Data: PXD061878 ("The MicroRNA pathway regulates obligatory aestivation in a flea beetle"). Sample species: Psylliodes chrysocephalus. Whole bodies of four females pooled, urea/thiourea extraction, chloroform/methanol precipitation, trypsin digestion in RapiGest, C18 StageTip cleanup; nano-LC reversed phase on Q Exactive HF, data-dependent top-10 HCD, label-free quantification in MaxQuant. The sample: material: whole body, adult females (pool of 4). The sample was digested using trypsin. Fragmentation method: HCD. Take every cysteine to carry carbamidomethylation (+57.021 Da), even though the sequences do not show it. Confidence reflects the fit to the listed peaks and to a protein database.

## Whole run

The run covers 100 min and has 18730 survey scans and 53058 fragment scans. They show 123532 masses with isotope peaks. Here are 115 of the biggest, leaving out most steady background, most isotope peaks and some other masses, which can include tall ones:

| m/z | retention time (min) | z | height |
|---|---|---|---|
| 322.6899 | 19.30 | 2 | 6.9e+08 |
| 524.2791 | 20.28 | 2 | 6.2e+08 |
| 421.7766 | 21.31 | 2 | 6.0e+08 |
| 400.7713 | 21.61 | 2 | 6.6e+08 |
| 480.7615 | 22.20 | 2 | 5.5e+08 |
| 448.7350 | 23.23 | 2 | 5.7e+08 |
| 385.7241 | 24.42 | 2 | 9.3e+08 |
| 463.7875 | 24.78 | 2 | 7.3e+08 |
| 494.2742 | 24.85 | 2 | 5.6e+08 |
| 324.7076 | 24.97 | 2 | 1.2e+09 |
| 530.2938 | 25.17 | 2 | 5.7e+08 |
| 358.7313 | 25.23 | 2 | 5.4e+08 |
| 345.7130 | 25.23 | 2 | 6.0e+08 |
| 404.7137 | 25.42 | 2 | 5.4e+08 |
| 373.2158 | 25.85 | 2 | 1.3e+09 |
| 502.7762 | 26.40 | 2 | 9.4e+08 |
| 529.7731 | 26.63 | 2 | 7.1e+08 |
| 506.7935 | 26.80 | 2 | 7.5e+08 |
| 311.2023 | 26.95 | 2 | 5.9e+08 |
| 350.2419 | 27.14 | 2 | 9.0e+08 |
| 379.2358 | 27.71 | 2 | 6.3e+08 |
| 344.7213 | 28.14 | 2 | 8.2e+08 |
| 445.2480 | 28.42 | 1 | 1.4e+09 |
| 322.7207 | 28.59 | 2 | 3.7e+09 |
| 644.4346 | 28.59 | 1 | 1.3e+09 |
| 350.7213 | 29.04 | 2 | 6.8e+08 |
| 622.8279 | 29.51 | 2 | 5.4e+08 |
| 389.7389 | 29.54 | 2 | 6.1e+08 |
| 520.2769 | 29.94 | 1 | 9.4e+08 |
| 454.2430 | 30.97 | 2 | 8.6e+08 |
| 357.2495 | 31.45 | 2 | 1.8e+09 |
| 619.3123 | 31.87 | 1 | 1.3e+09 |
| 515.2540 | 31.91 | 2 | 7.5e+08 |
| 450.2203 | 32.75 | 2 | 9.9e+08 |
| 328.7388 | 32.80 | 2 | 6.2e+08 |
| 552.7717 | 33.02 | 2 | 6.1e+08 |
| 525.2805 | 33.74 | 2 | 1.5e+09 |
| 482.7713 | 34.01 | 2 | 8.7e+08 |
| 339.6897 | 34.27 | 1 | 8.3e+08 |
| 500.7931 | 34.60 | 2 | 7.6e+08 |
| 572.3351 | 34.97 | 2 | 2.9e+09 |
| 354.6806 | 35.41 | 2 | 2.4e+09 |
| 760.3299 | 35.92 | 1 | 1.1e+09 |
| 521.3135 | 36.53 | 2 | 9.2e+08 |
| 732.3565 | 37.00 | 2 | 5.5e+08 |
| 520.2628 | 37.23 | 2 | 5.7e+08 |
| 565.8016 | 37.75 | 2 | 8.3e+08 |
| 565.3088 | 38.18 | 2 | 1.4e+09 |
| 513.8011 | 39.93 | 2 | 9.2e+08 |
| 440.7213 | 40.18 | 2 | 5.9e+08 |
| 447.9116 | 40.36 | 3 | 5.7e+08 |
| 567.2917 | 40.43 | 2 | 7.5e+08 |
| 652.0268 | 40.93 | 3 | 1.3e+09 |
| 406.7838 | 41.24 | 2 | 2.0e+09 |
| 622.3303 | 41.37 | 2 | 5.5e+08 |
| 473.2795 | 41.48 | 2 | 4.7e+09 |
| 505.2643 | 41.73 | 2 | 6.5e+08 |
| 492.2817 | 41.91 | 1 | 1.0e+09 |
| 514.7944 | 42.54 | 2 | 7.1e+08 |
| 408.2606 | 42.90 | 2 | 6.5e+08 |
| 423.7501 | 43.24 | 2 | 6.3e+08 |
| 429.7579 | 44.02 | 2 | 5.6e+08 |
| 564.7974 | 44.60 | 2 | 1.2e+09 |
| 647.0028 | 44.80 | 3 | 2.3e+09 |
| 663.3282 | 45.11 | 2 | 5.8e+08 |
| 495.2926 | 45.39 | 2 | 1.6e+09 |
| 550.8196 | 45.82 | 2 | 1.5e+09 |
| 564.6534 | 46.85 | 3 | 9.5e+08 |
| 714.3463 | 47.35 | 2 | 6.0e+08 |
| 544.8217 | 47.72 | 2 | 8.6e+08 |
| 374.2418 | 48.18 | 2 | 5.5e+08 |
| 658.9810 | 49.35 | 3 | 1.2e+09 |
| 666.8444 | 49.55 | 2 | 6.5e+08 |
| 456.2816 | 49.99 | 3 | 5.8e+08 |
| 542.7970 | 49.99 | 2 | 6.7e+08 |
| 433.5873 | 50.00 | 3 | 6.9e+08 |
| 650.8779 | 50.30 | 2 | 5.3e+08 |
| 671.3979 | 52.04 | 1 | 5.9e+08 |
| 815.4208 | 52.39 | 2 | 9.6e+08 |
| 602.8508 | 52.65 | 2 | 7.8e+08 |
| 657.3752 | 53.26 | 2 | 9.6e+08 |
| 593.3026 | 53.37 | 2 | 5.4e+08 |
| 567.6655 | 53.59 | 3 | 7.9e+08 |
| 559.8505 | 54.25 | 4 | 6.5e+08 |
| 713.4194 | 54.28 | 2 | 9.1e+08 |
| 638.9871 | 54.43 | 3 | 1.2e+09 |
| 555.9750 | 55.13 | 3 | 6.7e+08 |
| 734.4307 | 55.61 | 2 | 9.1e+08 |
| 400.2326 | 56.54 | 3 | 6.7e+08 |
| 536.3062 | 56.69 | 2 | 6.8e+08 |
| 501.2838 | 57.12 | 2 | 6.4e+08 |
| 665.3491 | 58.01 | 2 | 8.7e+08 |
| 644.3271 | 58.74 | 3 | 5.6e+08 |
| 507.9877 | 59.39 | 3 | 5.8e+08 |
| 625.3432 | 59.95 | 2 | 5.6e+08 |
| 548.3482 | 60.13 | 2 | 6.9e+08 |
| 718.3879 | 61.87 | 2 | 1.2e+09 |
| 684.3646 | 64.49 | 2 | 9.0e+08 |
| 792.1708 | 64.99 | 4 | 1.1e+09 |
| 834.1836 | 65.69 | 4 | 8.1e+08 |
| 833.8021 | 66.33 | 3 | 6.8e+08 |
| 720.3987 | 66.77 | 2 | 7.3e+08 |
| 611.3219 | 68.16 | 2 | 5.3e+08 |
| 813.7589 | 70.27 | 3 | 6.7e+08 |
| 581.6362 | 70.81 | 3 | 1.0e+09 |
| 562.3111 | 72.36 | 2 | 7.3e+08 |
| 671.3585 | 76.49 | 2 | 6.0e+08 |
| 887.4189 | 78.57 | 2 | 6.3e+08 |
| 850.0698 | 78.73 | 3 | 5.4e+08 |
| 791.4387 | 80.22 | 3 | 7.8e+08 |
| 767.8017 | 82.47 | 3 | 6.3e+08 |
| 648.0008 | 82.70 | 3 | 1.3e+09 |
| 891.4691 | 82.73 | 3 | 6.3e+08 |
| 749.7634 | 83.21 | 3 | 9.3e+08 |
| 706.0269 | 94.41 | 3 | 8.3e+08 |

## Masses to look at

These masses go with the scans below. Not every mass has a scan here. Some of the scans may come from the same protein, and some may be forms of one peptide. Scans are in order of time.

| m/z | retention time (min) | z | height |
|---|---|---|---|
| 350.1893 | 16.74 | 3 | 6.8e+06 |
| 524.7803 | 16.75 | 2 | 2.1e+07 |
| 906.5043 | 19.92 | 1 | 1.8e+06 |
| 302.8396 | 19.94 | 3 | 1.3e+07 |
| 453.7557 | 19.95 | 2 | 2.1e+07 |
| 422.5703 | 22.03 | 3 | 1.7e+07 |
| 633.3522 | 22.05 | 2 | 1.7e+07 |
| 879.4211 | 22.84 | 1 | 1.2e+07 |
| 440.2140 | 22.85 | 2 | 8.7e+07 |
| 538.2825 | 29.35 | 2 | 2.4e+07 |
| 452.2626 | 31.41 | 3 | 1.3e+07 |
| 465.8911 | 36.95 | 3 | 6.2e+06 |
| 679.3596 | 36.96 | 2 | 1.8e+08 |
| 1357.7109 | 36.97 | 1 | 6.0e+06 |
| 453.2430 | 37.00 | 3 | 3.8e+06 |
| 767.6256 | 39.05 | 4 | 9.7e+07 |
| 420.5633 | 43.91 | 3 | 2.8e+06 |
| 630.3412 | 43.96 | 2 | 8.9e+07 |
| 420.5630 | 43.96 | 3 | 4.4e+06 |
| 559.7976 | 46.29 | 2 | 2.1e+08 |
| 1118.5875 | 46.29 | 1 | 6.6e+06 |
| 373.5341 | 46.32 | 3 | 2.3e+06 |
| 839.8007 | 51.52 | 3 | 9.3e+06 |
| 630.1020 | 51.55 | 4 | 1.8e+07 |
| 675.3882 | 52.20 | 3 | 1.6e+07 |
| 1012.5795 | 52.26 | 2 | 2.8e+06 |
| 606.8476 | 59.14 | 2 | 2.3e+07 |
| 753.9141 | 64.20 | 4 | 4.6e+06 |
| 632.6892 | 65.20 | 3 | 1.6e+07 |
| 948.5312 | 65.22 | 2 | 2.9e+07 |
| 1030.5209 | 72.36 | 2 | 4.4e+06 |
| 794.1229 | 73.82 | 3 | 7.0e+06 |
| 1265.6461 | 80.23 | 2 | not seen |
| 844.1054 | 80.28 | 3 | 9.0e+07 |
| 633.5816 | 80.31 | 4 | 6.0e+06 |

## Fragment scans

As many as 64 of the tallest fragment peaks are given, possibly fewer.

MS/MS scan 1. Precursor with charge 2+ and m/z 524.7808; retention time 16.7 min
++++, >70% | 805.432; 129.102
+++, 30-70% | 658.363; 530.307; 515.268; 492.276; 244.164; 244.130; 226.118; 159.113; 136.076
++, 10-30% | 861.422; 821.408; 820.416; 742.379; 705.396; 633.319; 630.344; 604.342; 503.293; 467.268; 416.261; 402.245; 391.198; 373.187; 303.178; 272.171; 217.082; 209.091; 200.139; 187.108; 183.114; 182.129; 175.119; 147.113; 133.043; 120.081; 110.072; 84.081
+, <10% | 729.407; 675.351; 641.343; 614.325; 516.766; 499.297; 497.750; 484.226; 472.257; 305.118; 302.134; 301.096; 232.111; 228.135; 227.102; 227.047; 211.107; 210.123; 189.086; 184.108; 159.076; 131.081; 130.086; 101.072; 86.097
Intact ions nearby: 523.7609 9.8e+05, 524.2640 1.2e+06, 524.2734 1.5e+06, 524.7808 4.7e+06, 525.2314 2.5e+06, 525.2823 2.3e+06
Candidate peptides:
  DKFQNIGAR (confidence 99%)
What each peak is:
imm(K-17)	84.081
imm(L/I)	86.097
imm(Q)	101.072
imm(F)	120.081
y1	175.119
b2-18	226.118
b2-17	227.102
b2	244.130
y3	303.178
b3-18	373.187
b3	391.198
y4	416.261
y8^2+	467.268
y5	530.307
y6-17	641.343
y6	658.363
y7	805.432

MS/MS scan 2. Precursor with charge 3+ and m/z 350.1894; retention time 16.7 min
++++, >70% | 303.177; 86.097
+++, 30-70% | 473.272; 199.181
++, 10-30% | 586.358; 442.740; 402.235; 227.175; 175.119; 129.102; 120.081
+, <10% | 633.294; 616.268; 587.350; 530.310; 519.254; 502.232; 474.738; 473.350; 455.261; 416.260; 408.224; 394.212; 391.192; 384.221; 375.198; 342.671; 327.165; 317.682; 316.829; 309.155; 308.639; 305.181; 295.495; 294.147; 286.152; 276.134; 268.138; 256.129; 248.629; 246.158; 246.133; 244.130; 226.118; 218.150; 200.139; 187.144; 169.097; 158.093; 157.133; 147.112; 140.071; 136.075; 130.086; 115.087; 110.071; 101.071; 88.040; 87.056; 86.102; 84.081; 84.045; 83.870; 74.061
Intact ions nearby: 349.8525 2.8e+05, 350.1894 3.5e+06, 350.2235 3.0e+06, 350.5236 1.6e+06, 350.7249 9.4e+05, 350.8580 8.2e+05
Same neutral mass as scan 1, at another charge and at about the same time. Shared peaks include scan 1's b2, b3, y1, y3, y4 and y5.
Candidate peptides:
  DKFQNIGAR (confidence 98%)
What each peak is:
imm(Q-17)	84.045
imm(K-17)	84.081
imm(L/I)	86.097
imm(N)	87.056
a1	88.040
imm(Q)	101.071
imm(F)	120.081
y1-17	158.093
y1	175.119
b2-18	226.118
b2	244.130
y2	246.158
int(FQ)	276.134
y3-17	286.152
y3	303.177
b5-17^2+	308.639
b3	391.192
y4	416.260
b4-17	502.232
b4	519.254
y5	530.310
b5-17	616.268
b5	633.294

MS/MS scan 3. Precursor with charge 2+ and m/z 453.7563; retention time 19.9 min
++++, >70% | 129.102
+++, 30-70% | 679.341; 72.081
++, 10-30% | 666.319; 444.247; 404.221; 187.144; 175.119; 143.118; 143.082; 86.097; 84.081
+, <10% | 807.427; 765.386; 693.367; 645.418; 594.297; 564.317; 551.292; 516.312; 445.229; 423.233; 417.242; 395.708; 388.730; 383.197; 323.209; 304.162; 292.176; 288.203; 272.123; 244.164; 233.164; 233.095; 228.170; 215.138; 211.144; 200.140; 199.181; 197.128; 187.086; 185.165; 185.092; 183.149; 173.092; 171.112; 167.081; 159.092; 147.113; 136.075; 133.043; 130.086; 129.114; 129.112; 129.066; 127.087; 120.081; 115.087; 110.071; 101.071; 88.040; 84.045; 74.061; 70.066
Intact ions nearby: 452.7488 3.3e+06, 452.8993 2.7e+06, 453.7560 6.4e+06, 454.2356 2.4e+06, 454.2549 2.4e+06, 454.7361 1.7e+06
Candidate peptides:
  VKDFLER (confidence 99%)
What each peak is:
imm(V)	72.081
imm(E-18)	84.045
imm(K-17)	84.081
imm(L/I)	86.097
imm(D)	88.040
imm(F)	120.081
imm(R)	129.114
y1	175.119
b2-17	211.144
b2	228.170
y2	304.162
y6-17^2+	395.708
y6^2+	404.221
y3	417.242
y4	564.317
y5	679.341
y6	807.427
Another precursor seems to contribute: AAVDQFTR [z=2] - b2 143.082, y3 423.233, y4 551.292, y5 666.319, y6 765.386

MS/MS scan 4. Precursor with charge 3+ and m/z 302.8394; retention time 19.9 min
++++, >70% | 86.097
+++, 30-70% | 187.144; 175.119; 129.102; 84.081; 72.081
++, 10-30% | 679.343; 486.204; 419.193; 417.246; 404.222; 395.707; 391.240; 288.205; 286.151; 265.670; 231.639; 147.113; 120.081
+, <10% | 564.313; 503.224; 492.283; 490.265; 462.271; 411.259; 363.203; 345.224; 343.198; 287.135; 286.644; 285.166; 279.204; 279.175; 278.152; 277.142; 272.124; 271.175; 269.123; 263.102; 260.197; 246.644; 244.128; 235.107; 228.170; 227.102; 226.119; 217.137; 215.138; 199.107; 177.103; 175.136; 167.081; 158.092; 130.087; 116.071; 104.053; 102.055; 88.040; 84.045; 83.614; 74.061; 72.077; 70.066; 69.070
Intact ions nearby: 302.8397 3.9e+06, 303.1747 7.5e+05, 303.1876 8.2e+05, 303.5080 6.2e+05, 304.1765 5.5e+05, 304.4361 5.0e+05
Same neutral mass as scan 3, at another charge and at about the same time. The peaks in common include that scan's b2, y1, y3, y4, y5 and y6^2+.
Candidate peptides:
  VKDFLER (confidence 99%)
What each peak is:
imm(V)	72.081
imm(E-18)	84.045
imm(K-17)	84.081
imm(L/I)	86.097
imm(D)	88.040
imm(E)	102.055
imm(F)	120.081
y1-17	158.092
y1	175.119
b2	228.170
int(DF-28)	235.107
int(KD)	244.128
int(DF)	263.102
y2-18	286.151
y2-17	287.135
b3	343.198
y6-17^2+	395.707
y6^2+	404.222
y3	417.246
a4	462.271
b4	490.265
y4	564.313
y5	679.343

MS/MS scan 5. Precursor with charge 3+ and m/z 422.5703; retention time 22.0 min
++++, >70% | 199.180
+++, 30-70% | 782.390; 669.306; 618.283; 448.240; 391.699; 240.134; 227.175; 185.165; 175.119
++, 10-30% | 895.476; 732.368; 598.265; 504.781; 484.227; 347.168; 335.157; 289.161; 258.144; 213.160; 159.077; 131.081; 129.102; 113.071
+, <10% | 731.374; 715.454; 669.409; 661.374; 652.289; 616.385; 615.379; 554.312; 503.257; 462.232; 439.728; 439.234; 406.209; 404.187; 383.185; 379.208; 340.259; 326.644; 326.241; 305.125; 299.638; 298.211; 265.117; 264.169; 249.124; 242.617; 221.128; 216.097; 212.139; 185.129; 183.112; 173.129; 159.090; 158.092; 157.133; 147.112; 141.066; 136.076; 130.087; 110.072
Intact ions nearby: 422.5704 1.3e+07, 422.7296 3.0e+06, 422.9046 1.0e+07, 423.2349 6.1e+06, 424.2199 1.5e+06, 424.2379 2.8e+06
Candidate peptides:
  GTVIIIANHGDR (confidence 99%)
What each peak is:
imm(H)	110.072
a2	131.081
b2-18	141.066
int(IA-28)	157.133
y1-17	158.092
b2	159.077
y1	175.119
int(IA)	185.129
int(VI-28)	185.165
int(II-28)	199.180
int(VI)	213.160
int(II)	227.175
b3-18	240.134
y4^2+	242.617
b3	258.144
int(IIA)	298.211
y5^2+	299.638
int(VII)	326.241
y6-17^2+	326.644
y6^2+	335.157
int(III)	340.259
y3	347.168
y7-17^2+	383.185
y7^2+	391.699
y8-18^2+	439.234
y8-17^2+	439.728
y8^2+	448.240
y4	484.227
y9^2+	504.781
y10^2+	554.312
y5	598.265
y6	669.306
y7	782.390
y8	895.476

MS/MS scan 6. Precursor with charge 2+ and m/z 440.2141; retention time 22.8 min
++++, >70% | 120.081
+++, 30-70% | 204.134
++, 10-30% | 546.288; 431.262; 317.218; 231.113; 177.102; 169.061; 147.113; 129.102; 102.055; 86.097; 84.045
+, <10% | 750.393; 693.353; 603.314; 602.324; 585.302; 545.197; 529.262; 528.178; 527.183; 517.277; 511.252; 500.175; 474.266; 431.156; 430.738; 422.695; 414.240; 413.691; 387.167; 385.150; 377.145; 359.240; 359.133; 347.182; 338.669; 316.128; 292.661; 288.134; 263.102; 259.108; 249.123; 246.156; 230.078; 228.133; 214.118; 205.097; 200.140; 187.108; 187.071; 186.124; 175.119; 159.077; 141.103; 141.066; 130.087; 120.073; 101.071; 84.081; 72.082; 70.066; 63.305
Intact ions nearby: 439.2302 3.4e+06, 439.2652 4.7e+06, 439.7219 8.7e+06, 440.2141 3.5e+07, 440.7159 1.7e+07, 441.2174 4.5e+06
Candidate peptides:
  EGFDNLGK (confidence 99%)
What each peak is:
imm(E-18)	84.045
imm(K-17)	84.081
imm(L/I)	86.097
a1	102.055
imm(F)	120.081
y1-18	129.102
y1-17	130.087
y1	147.113
a2	159.077
b2-18	169.061
int(GF-28)	177.102
y2-18	186.124
b2	187.071
y2-17	187.108
int(NL-28)	200.140
y2	204.134
int(GF)	205.097
int(NL)	228.133
int(DN)	230.078
int(FD)	263.102
b3-18	316.128
y3	317.218
y6-17^2+	338.669
y6^2+	347.182
int(FDN)	377.145
b4-18	431.156
y4	431.262
y5-17	529.262
b5-18	545.197
y5	546.288
y6	693.353

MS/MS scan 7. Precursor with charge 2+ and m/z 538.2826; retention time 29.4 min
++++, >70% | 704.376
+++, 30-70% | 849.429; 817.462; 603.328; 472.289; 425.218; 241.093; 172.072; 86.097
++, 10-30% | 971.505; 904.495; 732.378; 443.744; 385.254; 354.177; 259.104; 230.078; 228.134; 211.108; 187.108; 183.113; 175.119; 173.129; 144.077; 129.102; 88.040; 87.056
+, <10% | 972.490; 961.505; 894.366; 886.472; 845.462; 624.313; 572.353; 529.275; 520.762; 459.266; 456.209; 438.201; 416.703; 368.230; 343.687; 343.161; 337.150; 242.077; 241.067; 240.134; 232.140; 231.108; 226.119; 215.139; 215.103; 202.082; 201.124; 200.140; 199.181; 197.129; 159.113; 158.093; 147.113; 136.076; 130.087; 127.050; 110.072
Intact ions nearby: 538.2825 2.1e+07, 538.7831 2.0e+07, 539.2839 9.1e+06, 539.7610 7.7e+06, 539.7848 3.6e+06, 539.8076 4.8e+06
Candidate peptides:
  NGSLTMSPLR (confidence 99%)
What each peak is:
imm(L/I)	86.097
a1	87.056
a2	144.077
y1-17	158.093
b2	172.072
int(SL-28)	173.129
y1	175.119
int(SL-18)	183.113
int(LT-18)	197.129
int(SL)	201.124
int(LT)	215.139
a3	231.108
b3-18	241.093
b3-17	242.077
b3	259.104
y6-18^2+	343.687
b4-18	354.177
y3-17	368.230
y3	385.254
y8-18^2+	443.744
b5-17	456.209
y4	472.289
parent-18^2+	529.275
y5	603.328
y6	704.376
y7	817.462
y8	904.495
y9	961.505

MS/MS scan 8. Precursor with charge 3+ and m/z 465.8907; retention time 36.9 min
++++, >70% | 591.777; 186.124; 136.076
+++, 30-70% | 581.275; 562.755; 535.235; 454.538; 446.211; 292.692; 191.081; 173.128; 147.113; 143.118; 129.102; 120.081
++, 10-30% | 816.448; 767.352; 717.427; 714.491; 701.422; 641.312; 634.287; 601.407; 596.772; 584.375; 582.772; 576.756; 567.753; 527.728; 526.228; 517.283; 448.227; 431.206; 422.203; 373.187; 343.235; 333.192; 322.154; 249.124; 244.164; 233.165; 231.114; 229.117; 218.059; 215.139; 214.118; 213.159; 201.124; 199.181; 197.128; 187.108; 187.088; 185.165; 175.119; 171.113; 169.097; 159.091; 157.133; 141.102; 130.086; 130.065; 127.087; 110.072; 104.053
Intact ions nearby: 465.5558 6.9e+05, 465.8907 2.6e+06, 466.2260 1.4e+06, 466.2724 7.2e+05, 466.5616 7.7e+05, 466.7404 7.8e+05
Candidate peptides:
  NVIIEQSWGSPK with a calcium ion in place of two protons (+37.947 Da) (unlocalised) (confidence 25%)
  RNYRCEICPK (confidence 15%)
What each peak is for the first candidate:
y1-18	129.102
y1-17	130.086
y1	147.113
imm(W)	159.091
a2	186.124
b2	214.118
y2	244.164
y9-18^2+	526.228
y9^2+	535.235
y10-18^2+	582.772
y10^2+	591.777
y11^2+	641.312

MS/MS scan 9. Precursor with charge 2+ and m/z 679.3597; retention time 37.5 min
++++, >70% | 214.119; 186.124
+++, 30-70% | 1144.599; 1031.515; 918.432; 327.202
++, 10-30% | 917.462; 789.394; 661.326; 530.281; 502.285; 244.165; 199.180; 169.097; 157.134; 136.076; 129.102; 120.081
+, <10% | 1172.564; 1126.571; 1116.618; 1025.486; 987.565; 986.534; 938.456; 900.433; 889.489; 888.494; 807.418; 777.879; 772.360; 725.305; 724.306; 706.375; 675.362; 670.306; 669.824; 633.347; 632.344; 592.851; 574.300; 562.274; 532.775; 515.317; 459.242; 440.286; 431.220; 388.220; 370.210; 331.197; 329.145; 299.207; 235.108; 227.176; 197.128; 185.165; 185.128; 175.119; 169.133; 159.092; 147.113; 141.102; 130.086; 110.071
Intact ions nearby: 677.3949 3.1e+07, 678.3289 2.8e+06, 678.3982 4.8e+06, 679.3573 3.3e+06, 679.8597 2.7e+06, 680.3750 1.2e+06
Candidate peptides:
  NVIIEQSWGSPK (confidence 99%)
What each peak is:
y1-18	129.102
y1-17	130.086
y1	147.113
imm(W)	159.092
a2	186.124
int(II-28)	199.180
b2	214.119
int(II)	227.176
y2	244.165
a3	299.207
b3	327.202
y3	331.197
y4-18	370.210
y4	388.220
b4	440.286
y5	574.300
y6	661.326
y7-17	772.360
y7	789.394
y8	918.432
y9	1031.515
y10	1144.599

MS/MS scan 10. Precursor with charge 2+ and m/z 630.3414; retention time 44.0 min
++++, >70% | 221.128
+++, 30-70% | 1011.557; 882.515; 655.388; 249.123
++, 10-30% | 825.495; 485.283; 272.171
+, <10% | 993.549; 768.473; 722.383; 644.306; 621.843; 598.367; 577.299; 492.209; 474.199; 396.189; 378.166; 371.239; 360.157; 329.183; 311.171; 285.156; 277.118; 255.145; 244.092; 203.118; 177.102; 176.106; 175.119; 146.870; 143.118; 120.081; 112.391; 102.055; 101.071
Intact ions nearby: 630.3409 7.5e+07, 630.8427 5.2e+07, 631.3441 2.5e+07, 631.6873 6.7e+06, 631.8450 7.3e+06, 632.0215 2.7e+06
Candidate peptides:
  TFEGGIGINVPR (confidence 99%)
What each peak is:
imm(E)	102.055
imm(F)	120.081
y1	175.119
a2	221.128
int(EGG)	244.092
b2	249.123
y2-17	255.145
y2	272.171
int(FE)	277.118
int(GIN)	285.156
int(NVP)	311.171
b3-18	360.157
y3	371.239
b3	378.166
b5-18	474.199
y4	485.283
b5	492.209
y5	598.367
b7-18	644.306
y6	655.388
y7	768.473
y8	825.495
y9	882.515
y10-18	993.549
y10	1011.557

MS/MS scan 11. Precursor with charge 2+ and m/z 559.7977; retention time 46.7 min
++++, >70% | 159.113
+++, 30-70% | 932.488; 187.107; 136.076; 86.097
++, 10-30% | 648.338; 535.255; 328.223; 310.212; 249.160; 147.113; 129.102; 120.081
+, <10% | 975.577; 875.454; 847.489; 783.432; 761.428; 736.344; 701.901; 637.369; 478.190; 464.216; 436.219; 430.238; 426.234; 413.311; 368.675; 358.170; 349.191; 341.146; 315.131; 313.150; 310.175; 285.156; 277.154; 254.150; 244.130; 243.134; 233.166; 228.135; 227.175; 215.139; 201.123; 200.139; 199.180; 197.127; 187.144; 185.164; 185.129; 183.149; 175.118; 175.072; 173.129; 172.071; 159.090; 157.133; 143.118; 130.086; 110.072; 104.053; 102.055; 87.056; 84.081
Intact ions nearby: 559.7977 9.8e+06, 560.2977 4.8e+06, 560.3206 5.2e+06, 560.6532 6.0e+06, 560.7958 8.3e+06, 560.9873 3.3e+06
Candidate peptides:
  SVGNLIADAMK (confidence 99%)
What each peak is:
imm(K-17)	84.081
imm(L/I)	86.097
imm(N)	87.056
imm(M)	104.053
y1-18	129.102
y1-17	130.086
y1	147.113
int(IA-28)	157.133
a2	159.113
int(GN)	172.071
int(IA)	185.129
b2	187.107
int(LI-28)	199.180
int(NL-28)	200.139
int(LI)	227.175
int(NL)	228.135
b3	244.130
int(GNL)	285.156
b4-17	341.146
y3	349.191
b4	358.170
y4	464.216
y5	535.255
b7-18	637.369
y6	648.338
y7	761.428
y9	932.488

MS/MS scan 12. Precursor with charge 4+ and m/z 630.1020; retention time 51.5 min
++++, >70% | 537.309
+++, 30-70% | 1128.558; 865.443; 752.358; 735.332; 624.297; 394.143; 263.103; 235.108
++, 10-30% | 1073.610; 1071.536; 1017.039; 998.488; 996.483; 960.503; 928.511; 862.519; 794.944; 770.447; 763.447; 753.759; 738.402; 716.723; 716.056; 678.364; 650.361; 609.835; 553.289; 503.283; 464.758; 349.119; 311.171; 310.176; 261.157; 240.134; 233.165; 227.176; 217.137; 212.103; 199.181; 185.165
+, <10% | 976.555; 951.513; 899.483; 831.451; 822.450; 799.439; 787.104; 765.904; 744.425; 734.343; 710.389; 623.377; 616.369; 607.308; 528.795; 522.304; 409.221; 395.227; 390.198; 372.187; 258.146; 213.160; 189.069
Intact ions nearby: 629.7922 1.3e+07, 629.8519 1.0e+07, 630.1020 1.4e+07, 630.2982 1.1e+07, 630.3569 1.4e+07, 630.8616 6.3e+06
Candidate peptides:
  GTVIIIANHGDRIDIPSGAILENK with an M+1 precursor (confidence 99%)
What each peak is:
b3-18	240.134
b3	258.146
y2	261.157
y3-18	372.187
y3	390.198
y9^2+	464.758
y4	503.283
y5	616.369
y19^3+	678.364
y20^3+	716.056
b14^2+	738.402
y7	744.425
y21^3+	753.759
b15^2+	794.944
y15^2+	799.439
y8	831.451
y9	928.511
y18^2+	960.503
b10	976.555
y19^2+	1017.039

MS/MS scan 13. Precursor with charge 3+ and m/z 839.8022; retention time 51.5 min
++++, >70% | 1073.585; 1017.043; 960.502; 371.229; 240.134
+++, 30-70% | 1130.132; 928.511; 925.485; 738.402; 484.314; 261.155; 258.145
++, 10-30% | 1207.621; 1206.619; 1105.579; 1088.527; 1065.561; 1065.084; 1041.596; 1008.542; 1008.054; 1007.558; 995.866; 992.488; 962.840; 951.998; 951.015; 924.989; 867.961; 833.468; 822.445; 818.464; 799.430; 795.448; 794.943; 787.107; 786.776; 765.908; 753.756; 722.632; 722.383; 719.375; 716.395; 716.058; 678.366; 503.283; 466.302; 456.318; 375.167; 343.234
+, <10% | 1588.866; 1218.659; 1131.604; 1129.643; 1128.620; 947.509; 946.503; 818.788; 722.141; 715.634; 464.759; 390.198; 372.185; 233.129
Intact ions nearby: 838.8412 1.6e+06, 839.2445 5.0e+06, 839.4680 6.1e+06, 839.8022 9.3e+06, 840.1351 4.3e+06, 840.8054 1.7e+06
Candidate peptides:
  GTVIIIANHGDRIDIPSGAILENK with an M+1 precursor (confidence 99%)
What each peak is:
b3-18	240.134
b3	258.145
y2	261.155
a4	343.234
b4	371.229
y3-18	372.185
y3	390.198
a5	456.318
y9^2+	464.759
b5-18	466.302
b5	484.314
y4	503.283
b14^2+	738.402
y21^3+	753.756
y22^3+	786.776
y22^3+ iso1	787.107
b15^2+	794.943
b15^2+ iso1	795.448
y15^2+	799.430
parent-18^3+	833.468
y16^2+	867.961
y17^2+	924.989
y17^2+ iso1	925.485
y9	928.511
b19^2+	951.015
y18^2+	960.502
b20^2+	1007.558
b20^2+ iso1	1008.054
y19^2+	1017.043
y10	1041.596
y20^2+	1073.585
b22^2+	1128.620
y21^2+	1130.132

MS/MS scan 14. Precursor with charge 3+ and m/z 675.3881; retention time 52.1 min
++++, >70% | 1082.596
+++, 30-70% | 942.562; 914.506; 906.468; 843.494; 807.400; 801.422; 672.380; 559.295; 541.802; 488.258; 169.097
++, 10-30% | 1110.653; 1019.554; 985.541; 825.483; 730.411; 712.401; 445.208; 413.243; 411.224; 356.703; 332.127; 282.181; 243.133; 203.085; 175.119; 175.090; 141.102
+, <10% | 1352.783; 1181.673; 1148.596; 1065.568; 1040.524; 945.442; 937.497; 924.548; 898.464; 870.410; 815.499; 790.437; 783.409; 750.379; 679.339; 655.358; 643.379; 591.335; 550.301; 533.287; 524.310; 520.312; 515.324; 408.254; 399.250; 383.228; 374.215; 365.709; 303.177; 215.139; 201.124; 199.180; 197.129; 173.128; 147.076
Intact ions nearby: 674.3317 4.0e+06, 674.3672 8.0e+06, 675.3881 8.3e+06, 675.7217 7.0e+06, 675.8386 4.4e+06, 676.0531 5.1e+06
Candidate peptides:
  KISSVQSIVPALELANAQR (confidence 99%)
What each peak is:
int(PA-28)	141.102
int(PA)	169.097
int(IS-28)	173.128
y1	175.119
int(VP)	197.129
int(IS)	201.124
int(LE-28)	215.139
int(LE)	243.133
int(PAL)	282.181
y2	303.177
b7-18^2+	356.703
b7^2+	365.709
y3	374.215
int(PALE)	411.224
b8-18^2+	413.243
y4	488.258
b5	515.324
b10^2+	520.312
int(PALEL)	524.310
y10-17^2+	533.287
y10^2+	541.802
y5	559.295
y11^2+	591.335
b6	643.379
y6-17	655.358
y6	672.380
b7-18	712.401
b7	730.411
y7-18	783.409
y7	801.422
a8	815.499
b8-18	825.483
b8	843.494
y8	914.506
b9-18	924.548
b9	942.562
y9	985.541
y10-17	1065.568
y10	1082.596
b11	1110.653
y11	1181.673
b13	1352.783

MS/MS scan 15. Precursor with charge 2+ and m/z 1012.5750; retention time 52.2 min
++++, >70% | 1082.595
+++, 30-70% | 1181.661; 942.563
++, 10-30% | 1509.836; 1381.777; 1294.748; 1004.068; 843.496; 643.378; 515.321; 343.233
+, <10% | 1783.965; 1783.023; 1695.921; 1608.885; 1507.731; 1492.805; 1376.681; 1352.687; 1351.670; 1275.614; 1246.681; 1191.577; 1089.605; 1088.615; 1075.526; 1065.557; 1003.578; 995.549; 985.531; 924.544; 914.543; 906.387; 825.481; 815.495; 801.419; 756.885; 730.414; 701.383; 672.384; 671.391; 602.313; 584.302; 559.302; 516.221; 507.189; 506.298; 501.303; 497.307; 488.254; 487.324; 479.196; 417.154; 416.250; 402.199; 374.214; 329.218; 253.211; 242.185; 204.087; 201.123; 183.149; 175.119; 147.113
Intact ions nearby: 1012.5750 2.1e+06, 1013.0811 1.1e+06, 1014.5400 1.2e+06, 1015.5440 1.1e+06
Same neutral mass as scan 14, in a different charge state and at about the same time. Shared peaks include that scan's y3, y4, y5, y6, y7, y9, y10 and y11.
Candidate peptides:
  KISSVQSIVPALELANAQR (confidence 99%)
What each peak is:
y1	175.119
int(IS)	201.123
b2	242.185
b3	329.218
y3	374.214
int(SSVQ)	402.199
b4	416.250
a5	487.324
y4	488.254
b5-18	497.307
b5	515.321
y5	559.302
b6	643.378
y6	672.384
b7	730.414
y7	801.419
a8	815.495
b8-18	825.481
b8	843.496
b9-18	924.544
b9	942.563
y9	985.531
parent-18^2+	1003.578
parent-17^2+	1004.068
y10-17	1065.557
y10	1082.595
y11	1181.661
y12	1294.748
y13	1381.777
y14-17	1492.805
y14	1509.836
y15	1608.885
y16	1695.921

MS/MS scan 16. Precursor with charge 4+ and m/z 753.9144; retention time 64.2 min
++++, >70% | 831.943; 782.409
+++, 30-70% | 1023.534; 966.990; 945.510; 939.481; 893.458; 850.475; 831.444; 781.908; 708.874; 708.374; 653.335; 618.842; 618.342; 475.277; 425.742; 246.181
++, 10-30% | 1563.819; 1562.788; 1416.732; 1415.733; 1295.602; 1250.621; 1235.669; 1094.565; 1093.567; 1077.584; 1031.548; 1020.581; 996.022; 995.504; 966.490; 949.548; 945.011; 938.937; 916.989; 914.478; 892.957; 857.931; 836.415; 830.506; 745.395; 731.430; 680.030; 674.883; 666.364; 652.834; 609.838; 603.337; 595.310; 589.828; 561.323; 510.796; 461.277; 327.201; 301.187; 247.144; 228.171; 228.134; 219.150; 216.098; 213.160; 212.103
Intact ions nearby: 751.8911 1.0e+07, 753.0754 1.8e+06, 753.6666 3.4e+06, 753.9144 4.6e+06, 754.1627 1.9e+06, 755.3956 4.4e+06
Candidate peptides:
  KATLHDIAVATGGIVFGDDANIVKLEDVK with an M+3 precursor (confidence 98%)
What each peak is:
int(TGG)	216.098
int(GGI)	228.134
y2-18	228.171
y2	246.181
b3	301.187
int(NIV)	327.201
b8^2+	425.742
b9^2+	475.277
b10^2+	510.796
b11^2+	561.323
b12^2+	589.828
y5	603.337
b13-17^2+	609.838
b13^2+	618.342
b13^2+ iso1	618.842
b6	666.364
b14^2+	674.883
y13^2+	708.374
y13^2+ iso1	708.874
y6	731.430
y14^2+	781.908
y14^2+ iso1	782.409
y7	830.506
y15^2+	831.444
y15^2+ iso1	831.943
b8	850.475
y18^2+	945.011
y18^2+ iso1	945.510
b9	949.548
b10	1020.581
b13	1235.669
y13	1415.733
y13 iso1	1416.732
y14	1562.788

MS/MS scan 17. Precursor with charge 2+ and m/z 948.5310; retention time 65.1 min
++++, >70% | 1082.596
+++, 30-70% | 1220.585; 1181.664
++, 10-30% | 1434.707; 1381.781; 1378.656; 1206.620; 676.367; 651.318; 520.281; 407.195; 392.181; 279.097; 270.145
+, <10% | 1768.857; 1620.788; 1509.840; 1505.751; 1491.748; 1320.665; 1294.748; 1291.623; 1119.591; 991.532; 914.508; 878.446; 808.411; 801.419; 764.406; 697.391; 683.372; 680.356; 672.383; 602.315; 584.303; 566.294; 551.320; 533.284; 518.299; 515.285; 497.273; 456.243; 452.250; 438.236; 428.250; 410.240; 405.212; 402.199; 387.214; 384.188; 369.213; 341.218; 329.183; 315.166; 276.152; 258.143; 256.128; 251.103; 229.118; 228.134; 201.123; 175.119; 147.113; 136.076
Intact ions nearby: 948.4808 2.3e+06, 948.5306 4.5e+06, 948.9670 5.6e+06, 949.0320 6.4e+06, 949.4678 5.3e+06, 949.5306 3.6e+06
Against scan 15, this peptide measures about 128.09 Da lighter. The peaks in common include scan 15's y1, y6, y7, y10, y11, y12, y13 and y14. Moved by the same mass: scan 15's b3 to 201.123 (b2 here), b6 to 515.285 (b5 here), b7 to 602.315 (b6 here).
Candidate peptides:
  ISSVQSIVPALELANAQR (confidence 99%)
What each peak is:
y1	175.119
b2	201.123
int(VQ)	228.134
b3-18	270.145
int(SVQ)	315.166
int(QSI)	329.183
b4-18	369.213
int(SSVQ)	402.199
int(VQSI)	428.250
b5-18	497.273
b5	515.285
y10-17^2+	533.284
b6-18	584.303
b6	602.315
y6	672.383
b7-18	697.391
y7	801.419
y8	914.508
y10	1082.596
y11	1181.664
y12	1294.748
y13	1381.781
y14	1509.840
Another precursor seems to contribute: YDLANNSQLNLMLMEK [z=2] - y1 147.113, b2 279.097, b3 392.181, y3 407.195, y4 520.281, y5 651.318, y6 764.406, y7 878.446, y8 991.532, y9 1119.591, y10 1206.620, y11 1320.665, y12 1434.707, y13 1505.751

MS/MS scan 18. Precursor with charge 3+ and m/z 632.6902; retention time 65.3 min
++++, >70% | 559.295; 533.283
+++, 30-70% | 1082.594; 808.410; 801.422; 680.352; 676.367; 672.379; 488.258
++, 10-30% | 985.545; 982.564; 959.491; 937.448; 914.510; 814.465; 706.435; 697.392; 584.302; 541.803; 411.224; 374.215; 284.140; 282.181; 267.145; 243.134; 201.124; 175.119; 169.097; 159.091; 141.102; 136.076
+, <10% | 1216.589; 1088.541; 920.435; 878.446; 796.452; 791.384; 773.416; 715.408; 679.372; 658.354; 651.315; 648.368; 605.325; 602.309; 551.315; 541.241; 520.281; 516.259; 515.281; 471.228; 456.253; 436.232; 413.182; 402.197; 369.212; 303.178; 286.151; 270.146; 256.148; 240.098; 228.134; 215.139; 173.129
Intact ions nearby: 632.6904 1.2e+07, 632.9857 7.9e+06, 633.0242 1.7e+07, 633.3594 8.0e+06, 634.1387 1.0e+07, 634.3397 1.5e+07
Same neutral mass as scan 17, in a different charge state and at about the same time. Recurring here: scan 17's b2, b5, b6, y1, y6, y7, y8 and y10.
Candidate peptides:
  ISSVQSIVPALELANAQR (confidence 99%)
What each peak is:
int(PA-28)	141.102
int(PA)	169.097
a2	173.129
y1	175.119
b2	201.124
int(LE-28)	215.139
int(VQ)	228.134
int(LE)	243.134
b3-18	270.146
int(PAL)	282.181
y2-17	286.151
y2	303.178
b4-18	369.212
y3	374.215
int(SSVQ)	402.197
int(PALE)	411.224
y4-17	471.228
y4	488.258
b5	515.281
y10-17^2+	533.283
y10^2+	541.803
y5	559.295
b6-18	584.302
b6	602.309
y6	672.379
b7-18	697.392
b7	715.408
b8-18	796.452
y7	801.422
b8	814.465
y8	914.510
b10	982.564
y9	985.545
y10	1082.594

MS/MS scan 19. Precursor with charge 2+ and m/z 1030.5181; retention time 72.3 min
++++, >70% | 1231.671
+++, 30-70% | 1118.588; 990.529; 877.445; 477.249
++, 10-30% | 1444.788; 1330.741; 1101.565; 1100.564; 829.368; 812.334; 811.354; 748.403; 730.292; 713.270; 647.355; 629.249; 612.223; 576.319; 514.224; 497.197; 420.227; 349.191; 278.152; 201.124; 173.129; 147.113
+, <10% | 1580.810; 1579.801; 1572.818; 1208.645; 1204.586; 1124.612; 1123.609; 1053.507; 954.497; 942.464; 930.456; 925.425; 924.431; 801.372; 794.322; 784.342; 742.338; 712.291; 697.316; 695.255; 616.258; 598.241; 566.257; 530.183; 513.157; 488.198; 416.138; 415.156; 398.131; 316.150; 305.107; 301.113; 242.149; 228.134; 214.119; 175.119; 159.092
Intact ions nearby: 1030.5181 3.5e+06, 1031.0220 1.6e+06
Candidate peptides:
  SLDN[+0.9840]GQNVIQLETAVGAAMK (confidence 95%)
What each peak is:
y1	147.113
a2	173.129
b2	201.124
int(NV)	214.119
int(AVG)	228.134
int(IQ)	242.149
y2	278.152
int(N[+0.9840]GQ)	301.113
b3	316.150
y3	349.191
int(N[+0.9840]GQN)	415.156
int(DN[+0.9840]GQ)	416.138
y4	420.227
y5	477.249
b5	488.198
y6	576.319
b6-18	598.241
b6	616.258
y7	647.355
b7-18	712.291
b7-17	713.270
y8	748.403
a8	801.372
b8-18	811.354
b8	829.368
y9	877.445
b9-17	925.425
y18^2+	930.456
y10	990.529
y11-17	1101.565
y11	1118.588
y12	1231.671
y13	1330.741
y14	1444.788

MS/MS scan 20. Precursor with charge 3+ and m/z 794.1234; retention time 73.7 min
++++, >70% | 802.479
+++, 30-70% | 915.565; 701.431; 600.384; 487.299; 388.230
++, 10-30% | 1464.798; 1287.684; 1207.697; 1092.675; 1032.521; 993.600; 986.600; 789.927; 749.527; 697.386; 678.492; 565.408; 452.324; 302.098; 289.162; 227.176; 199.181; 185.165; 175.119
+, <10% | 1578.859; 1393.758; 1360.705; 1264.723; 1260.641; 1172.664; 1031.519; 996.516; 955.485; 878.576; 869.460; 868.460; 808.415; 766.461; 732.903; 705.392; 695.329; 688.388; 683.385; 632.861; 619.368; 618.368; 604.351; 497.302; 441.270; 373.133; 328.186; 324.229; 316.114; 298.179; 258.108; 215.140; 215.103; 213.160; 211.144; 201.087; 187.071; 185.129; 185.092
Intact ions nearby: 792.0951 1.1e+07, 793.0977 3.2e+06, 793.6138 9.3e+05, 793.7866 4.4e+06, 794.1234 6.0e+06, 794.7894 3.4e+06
Candidate peptides:
  KPLIIIAEDVDGEALTTLVVNR with an M+1 precursor (confidence 99%)
What each peak is:
y1	175.119
int(IA)	185.129
int(LV-28)	185.165
int(GE)	187.071
int(LI-28)	199.181
int(AE)	201.087
int(PL)	211.144
int(LV)	213.160
int(DV)	215.103
int(LT)	215.140
int(LI)	227.176
int(GEA)	258.108
y2	289.162
int(DGE)	302.098
int(AED)	316.114
int(PLI)	324.229
int(DGEA)	373.133
y3	388.230
b4	452.324
y4	487.299
b9^2+	497.302
b5	565.408
y5	600.384
b11^2+	604.351
b12^2+	632.861
b6	678.492
b13^2+	697.386
y6	701.431
b14^2+	732.903
b7	749.527
y7	802.479
b8	878.576
y8	915.565
y9	986.600
b9	993.600
b10	1092.675
y11	1172.664
b11	1207.697
b12	1264.723
y12	1287.684
b13	1393.758
b14	1464.798

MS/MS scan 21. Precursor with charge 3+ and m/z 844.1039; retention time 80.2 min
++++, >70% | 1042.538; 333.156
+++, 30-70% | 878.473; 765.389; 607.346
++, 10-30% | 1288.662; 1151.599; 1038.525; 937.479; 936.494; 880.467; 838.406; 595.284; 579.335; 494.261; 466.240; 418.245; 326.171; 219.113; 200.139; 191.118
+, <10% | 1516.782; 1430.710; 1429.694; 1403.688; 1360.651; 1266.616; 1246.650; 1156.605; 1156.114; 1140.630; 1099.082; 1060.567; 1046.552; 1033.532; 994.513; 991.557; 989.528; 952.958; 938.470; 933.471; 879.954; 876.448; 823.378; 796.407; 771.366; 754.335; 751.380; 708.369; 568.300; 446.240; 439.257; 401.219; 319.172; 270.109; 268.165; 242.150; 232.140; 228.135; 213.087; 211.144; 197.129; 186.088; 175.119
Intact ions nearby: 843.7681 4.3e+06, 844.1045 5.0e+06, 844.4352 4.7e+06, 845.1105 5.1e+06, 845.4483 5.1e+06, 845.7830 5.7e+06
Candidate peptides:
  FANIPDILELDHLTVSGDVTFGR with an M+1 precursor (confidence 99%)
What each peak is:
y1	175.119
int(AN)	186.088
a2	191.118
int(NI-28)	200.139
int(IP)	211.144
int(PD)	213.087
b2	219.113
int(NI)	228.135
y2	232.140
int(IPD)	326.171
b3	333.156
a4	418.245
int(IPDI)	439.257
b4	446.240
int(PDILE)	568.300
y7	751.380
y8	838.406
y16^2+	879.954
y17^2+	936.494
y9	937.479
y19-18^2+	1033.532
y10	1038.525
y19^2+	1042.538
y20^2+	1099.082
y11	1151.599
y21^2+	1156.114
y12	1288.662
y13	1403.688
y14	1516.782

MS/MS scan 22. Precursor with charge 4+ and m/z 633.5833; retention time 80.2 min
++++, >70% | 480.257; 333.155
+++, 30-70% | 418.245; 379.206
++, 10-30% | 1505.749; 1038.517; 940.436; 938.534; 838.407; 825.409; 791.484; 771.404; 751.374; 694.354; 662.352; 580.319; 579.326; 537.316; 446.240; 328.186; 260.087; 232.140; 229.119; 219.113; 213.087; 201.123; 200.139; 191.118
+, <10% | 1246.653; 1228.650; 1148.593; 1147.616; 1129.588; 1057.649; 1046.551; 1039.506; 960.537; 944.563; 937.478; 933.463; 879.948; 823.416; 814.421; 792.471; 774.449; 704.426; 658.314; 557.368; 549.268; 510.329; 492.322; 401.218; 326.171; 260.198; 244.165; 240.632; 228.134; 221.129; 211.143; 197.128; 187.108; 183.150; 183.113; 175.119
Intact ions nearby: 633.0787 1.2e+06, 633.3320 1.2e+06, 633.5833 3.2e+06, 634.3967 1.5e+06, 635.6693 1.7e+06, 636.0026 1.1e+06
Candidate peptides:
  FANIPDILELDHLTVSGDVTFGR with an M+2 precursor (confidence 99%)
What each peak is:
y1	175.119
int(TV-18)	183.113
int(IP-28)	183.150
int(VS)	187.108
a2	191.118
int(NI-28)	200.139
int(TV)	201.123
int(IP)	211.143
int(PD)	213.087
b2	219.113
int(NI)	228.134
int(DI)	229.119
y2	232.140
y4^2+	240.632
int(SGD)	260.087
int(IPD)	326.171
b3	333.155
y3	379.206
a4	418.245
b4	446.240
y4	480.257
y5	579.326
b6	658.314
y6	694.354
y7	751.374
b7	771.404
y15^2+	823.416
y8	838.407
y16^2+	879.948
y9	937.478
y10	1038.517

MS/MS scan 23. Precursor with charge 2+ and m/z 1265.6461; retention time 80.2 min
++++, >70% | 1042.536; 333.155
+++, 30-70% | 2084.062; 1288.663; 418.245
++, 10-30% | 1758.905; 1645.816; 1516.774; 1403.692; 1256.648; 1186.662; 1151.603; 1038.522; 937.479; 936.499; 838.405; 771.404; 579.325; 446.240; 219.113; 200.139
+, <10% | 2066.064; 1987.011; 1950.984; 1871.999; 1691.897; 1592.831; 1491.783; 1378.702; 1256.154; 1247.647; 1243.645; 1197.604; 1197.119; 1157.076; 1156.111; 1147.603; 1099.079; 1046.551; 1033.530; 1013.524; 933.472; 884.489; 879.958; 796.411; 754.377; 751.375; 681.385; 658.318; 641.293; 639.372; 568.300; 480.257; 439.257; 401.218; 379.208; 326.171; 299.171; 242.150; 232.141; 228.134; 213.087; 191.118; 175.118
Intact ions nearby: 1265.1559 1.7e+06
Candidate peptides:
  FANIPDILELDHLTVSGDVTFGR with an M+1 precursor (confidence 90%)
What each peak is:
y1	175.118
a2	191.118
int(NI-28)	200.139
int(PD)	213.087
b2	219.113
int(NI)	228.134
y2	232.141
int(ANI)	299.171
int(IPD)	326.171
b3	333.155
y3	379.208
a4	418.245
int(IPDI)	439.257
b4	446.240
y4	480.257
int(PDILE)	568.300
y5	579.325
b6-17	641.293
b6	658.318
int(PDILEL)	681.385
y7	751.375
b7-17	754.377
b7	771.404
y8	838.405
y16^2+	879.958
b8	884.489
y17^2+	936.499
y9	937.479
b9	1013.524
y19-18^2+	1033.530
y10	1038.522
y19^2+	1042.536
y20^2+	1099.079
y11	1151.603
y21^2+	1156.111
parent-18^2+	1256.154
parent-17^2+	1256.648
y12	1288.663
b12	1378.702
y13	1403.692
b13	1491.783
y14	1516.774
b14	1592.831
y15	1645.816
b15	1691.897
y16	1758.905
y17	1871.999
b18	1950.984
y18	1987.011
y19-18	2066.064
y19	2084.062

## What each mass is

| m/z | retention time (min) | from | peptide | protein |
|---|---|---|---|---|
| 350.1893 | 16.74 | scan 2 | DKFQNIGAR | Heat shock protein 60 (A0A9P0CME0) |
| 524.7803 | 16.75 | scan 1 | DKFQNIGAR | Heat shock protein 60 (A0A9P0CME0) |
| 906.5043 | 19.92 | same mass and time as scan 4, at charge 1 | VKDFLER | UTP--glucose-1-phosphate uridylyltransferase (A0A9P0CL36) |
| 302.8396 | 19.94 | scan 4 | VKDFLER | UTP--glucose-1-phosphate uridylyltransferase (A0A9P0CL36) |
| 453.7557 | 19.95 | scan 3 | VKDFLER | UTP--glucose-1-phosphate uridylyltransferase (A0A9P0CL36) |
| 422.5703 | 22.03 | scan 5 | GTVIIIANHGDR | UTP--glucose-1-phosphate uridylyltransferase (A0A9P0CL36) |
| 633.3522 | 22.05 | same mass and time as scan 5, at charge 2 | GTVIIIANHGDR | UTP--glucose-1-phosphate uridylyltransferase (A0A9P0CL36) |
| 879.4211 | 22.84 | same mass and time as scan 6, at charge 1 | EGFDNLGK | Heat shock protein 60 (A0A9P0CME0) |
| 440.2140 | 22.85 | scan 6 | EGFDNLGK | Heat shock protein 60 (A0A9P0CME0) |
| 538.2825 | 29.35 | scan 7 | NGSLTMSPLR | UTP--glucose-1-phosphate uridylyltransferase (A0A9P0CL36) |
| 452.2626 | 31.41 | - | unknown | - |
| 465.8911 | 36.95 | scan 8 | NVIIEQSWGSPK plus a calcium ion in place of two protons (+37.947 Da), site not determined (only a guess) | Heat shock protein 60 (A0A9P0CME0), if the peptide is right |
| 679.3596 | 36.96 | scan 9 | NVIIEQSWGSPK | Heat shock protein 60 (A0A9P0CME0) |
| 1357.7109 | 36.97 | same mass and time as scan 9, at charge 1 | NVIIEQSWGSPK | Heat shock protein 60 (A0A9P0CME0) |
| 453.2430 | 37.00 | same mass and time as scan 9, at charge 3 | NVIIEQSWGSPK | Heat shock protein 60 (A0A9P0CME0) |
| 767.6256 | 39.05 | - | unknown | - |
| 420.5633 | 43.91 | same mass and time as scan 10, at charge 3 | TFEGGIGINVPR | UTP--glucose-1-phosphate uridylyltransferase (A0A9P0CL36) |
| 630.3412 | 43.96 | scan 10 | TFEGGIGINVPR | UTP--glucose-1-phosphate uridylyltransferase (A0A9P0CL36) |
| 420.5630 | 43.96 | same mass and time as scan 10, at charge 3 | TFEGGIGINVPR | UTP--glucose-1-phosphate uridylyltransferase (A0A9P0CL36) |
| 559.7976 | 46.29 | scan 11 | SVGNLIADAMK | Heat shock protein 60 (A0A9P0CME0) |
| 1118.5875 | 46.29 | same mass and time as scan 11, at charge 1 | SVGNLIADAMK | Heat shock protein 60 (A0A9P0CME0) |
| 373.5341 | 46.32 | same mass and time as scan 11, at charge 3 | SVGNLIADAMK | Heat shock protein 60 (A0A9P0CME0) |
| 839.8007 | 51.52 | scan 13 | GTVIIIANHGDRIDIPSGAILENK with an M+1 precursor | UTP--glucose-1-phosphate uridylyltransferase (A0A9P0CL36) |
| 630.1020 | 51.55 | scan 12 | GTVIIIANHGDRIDIPSGAILENK with an M+1 precursor | UTP--glucose-1-phosphate uridylyltransferase (A0A9P0CL36) |
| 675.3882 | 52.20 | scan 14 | KISSVQSIVPALELANAQR | Heat shock protein 60 (A0A9P0CME0) |
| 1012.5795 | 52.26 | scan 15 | KISSVQSIVPALELANAQR | Heat shock protein 60 (A0A9P0CME0) |
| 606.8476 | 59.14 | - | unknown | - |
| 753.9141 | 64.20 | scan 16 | KATLHDIAVATGGIVFGDDANIVKLEDVK with an M+3 precursor | Heat shock protein 60 (A0A9P0CME0) |
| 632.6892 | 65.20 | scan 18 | ISSVQSIVPALELANAQR | Heat shock protein 60 (A0A9P0CME0) |
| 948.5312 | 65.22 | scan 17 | ISSVQSIVPALELANAQR | Heat shock protein 60 (A0A9P0CME0) |
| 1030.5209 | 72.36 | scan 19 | SLDN[+0.9840]GQNVIQLETAVGAAMK | UTP--glucose-1-phosphate uridylyltransferase (A0A9P0CL36) |
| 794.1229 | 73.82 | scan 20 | KPLIIIAEDVDGEALTTLVVNR with an M+1 precursor | Heat shock protein 60 (A0A9P0CME0) |
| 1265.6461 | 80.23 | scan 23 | FANIPDILELDHLTVSGDVTFGR with an M+1 precursor | UTP--glucose-1-phosphate uridylyltransferase (A0A9P0CL36) |
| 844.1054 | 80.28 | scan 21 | FANIPDILELDHLTVSGDVTFGR with an M+1 precursor | UTP--glucose-1-phosphate uridylyltransferase (A0A9P0CL36) |
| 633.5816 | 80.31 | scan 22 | FANIPDILELDHLTVSGDVTFGR with an M+2 precursor | UTP--glucose-1-phosphate uridylyltransferase (A0A9P0CL36) |

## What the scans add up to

- Scans 1, 2, 6, 9, 11, 14, 15, 16, 17, 18 and 20: 8 peptides of Heat shock protein 60 (PSYICH_LOCUS5793, A0A9P0CME0). These scans cover residues 61-72, 88-96, 126-133, 181-191, 250-290 and 310-338 of its 573 residues. Scan 8 may belong here too.
- Scans 3, 4, 5, 7, 10, 12, 13, 19, 21, 22 and 23: 7 peptides of UTP--glucose-1-phosphate uridylyltransferase (PSYICH_LOCUS2641, A0A9P0CL36). These scans cover residues 363-394, 418-427, 445-474 and 480-503 of its 514 residues.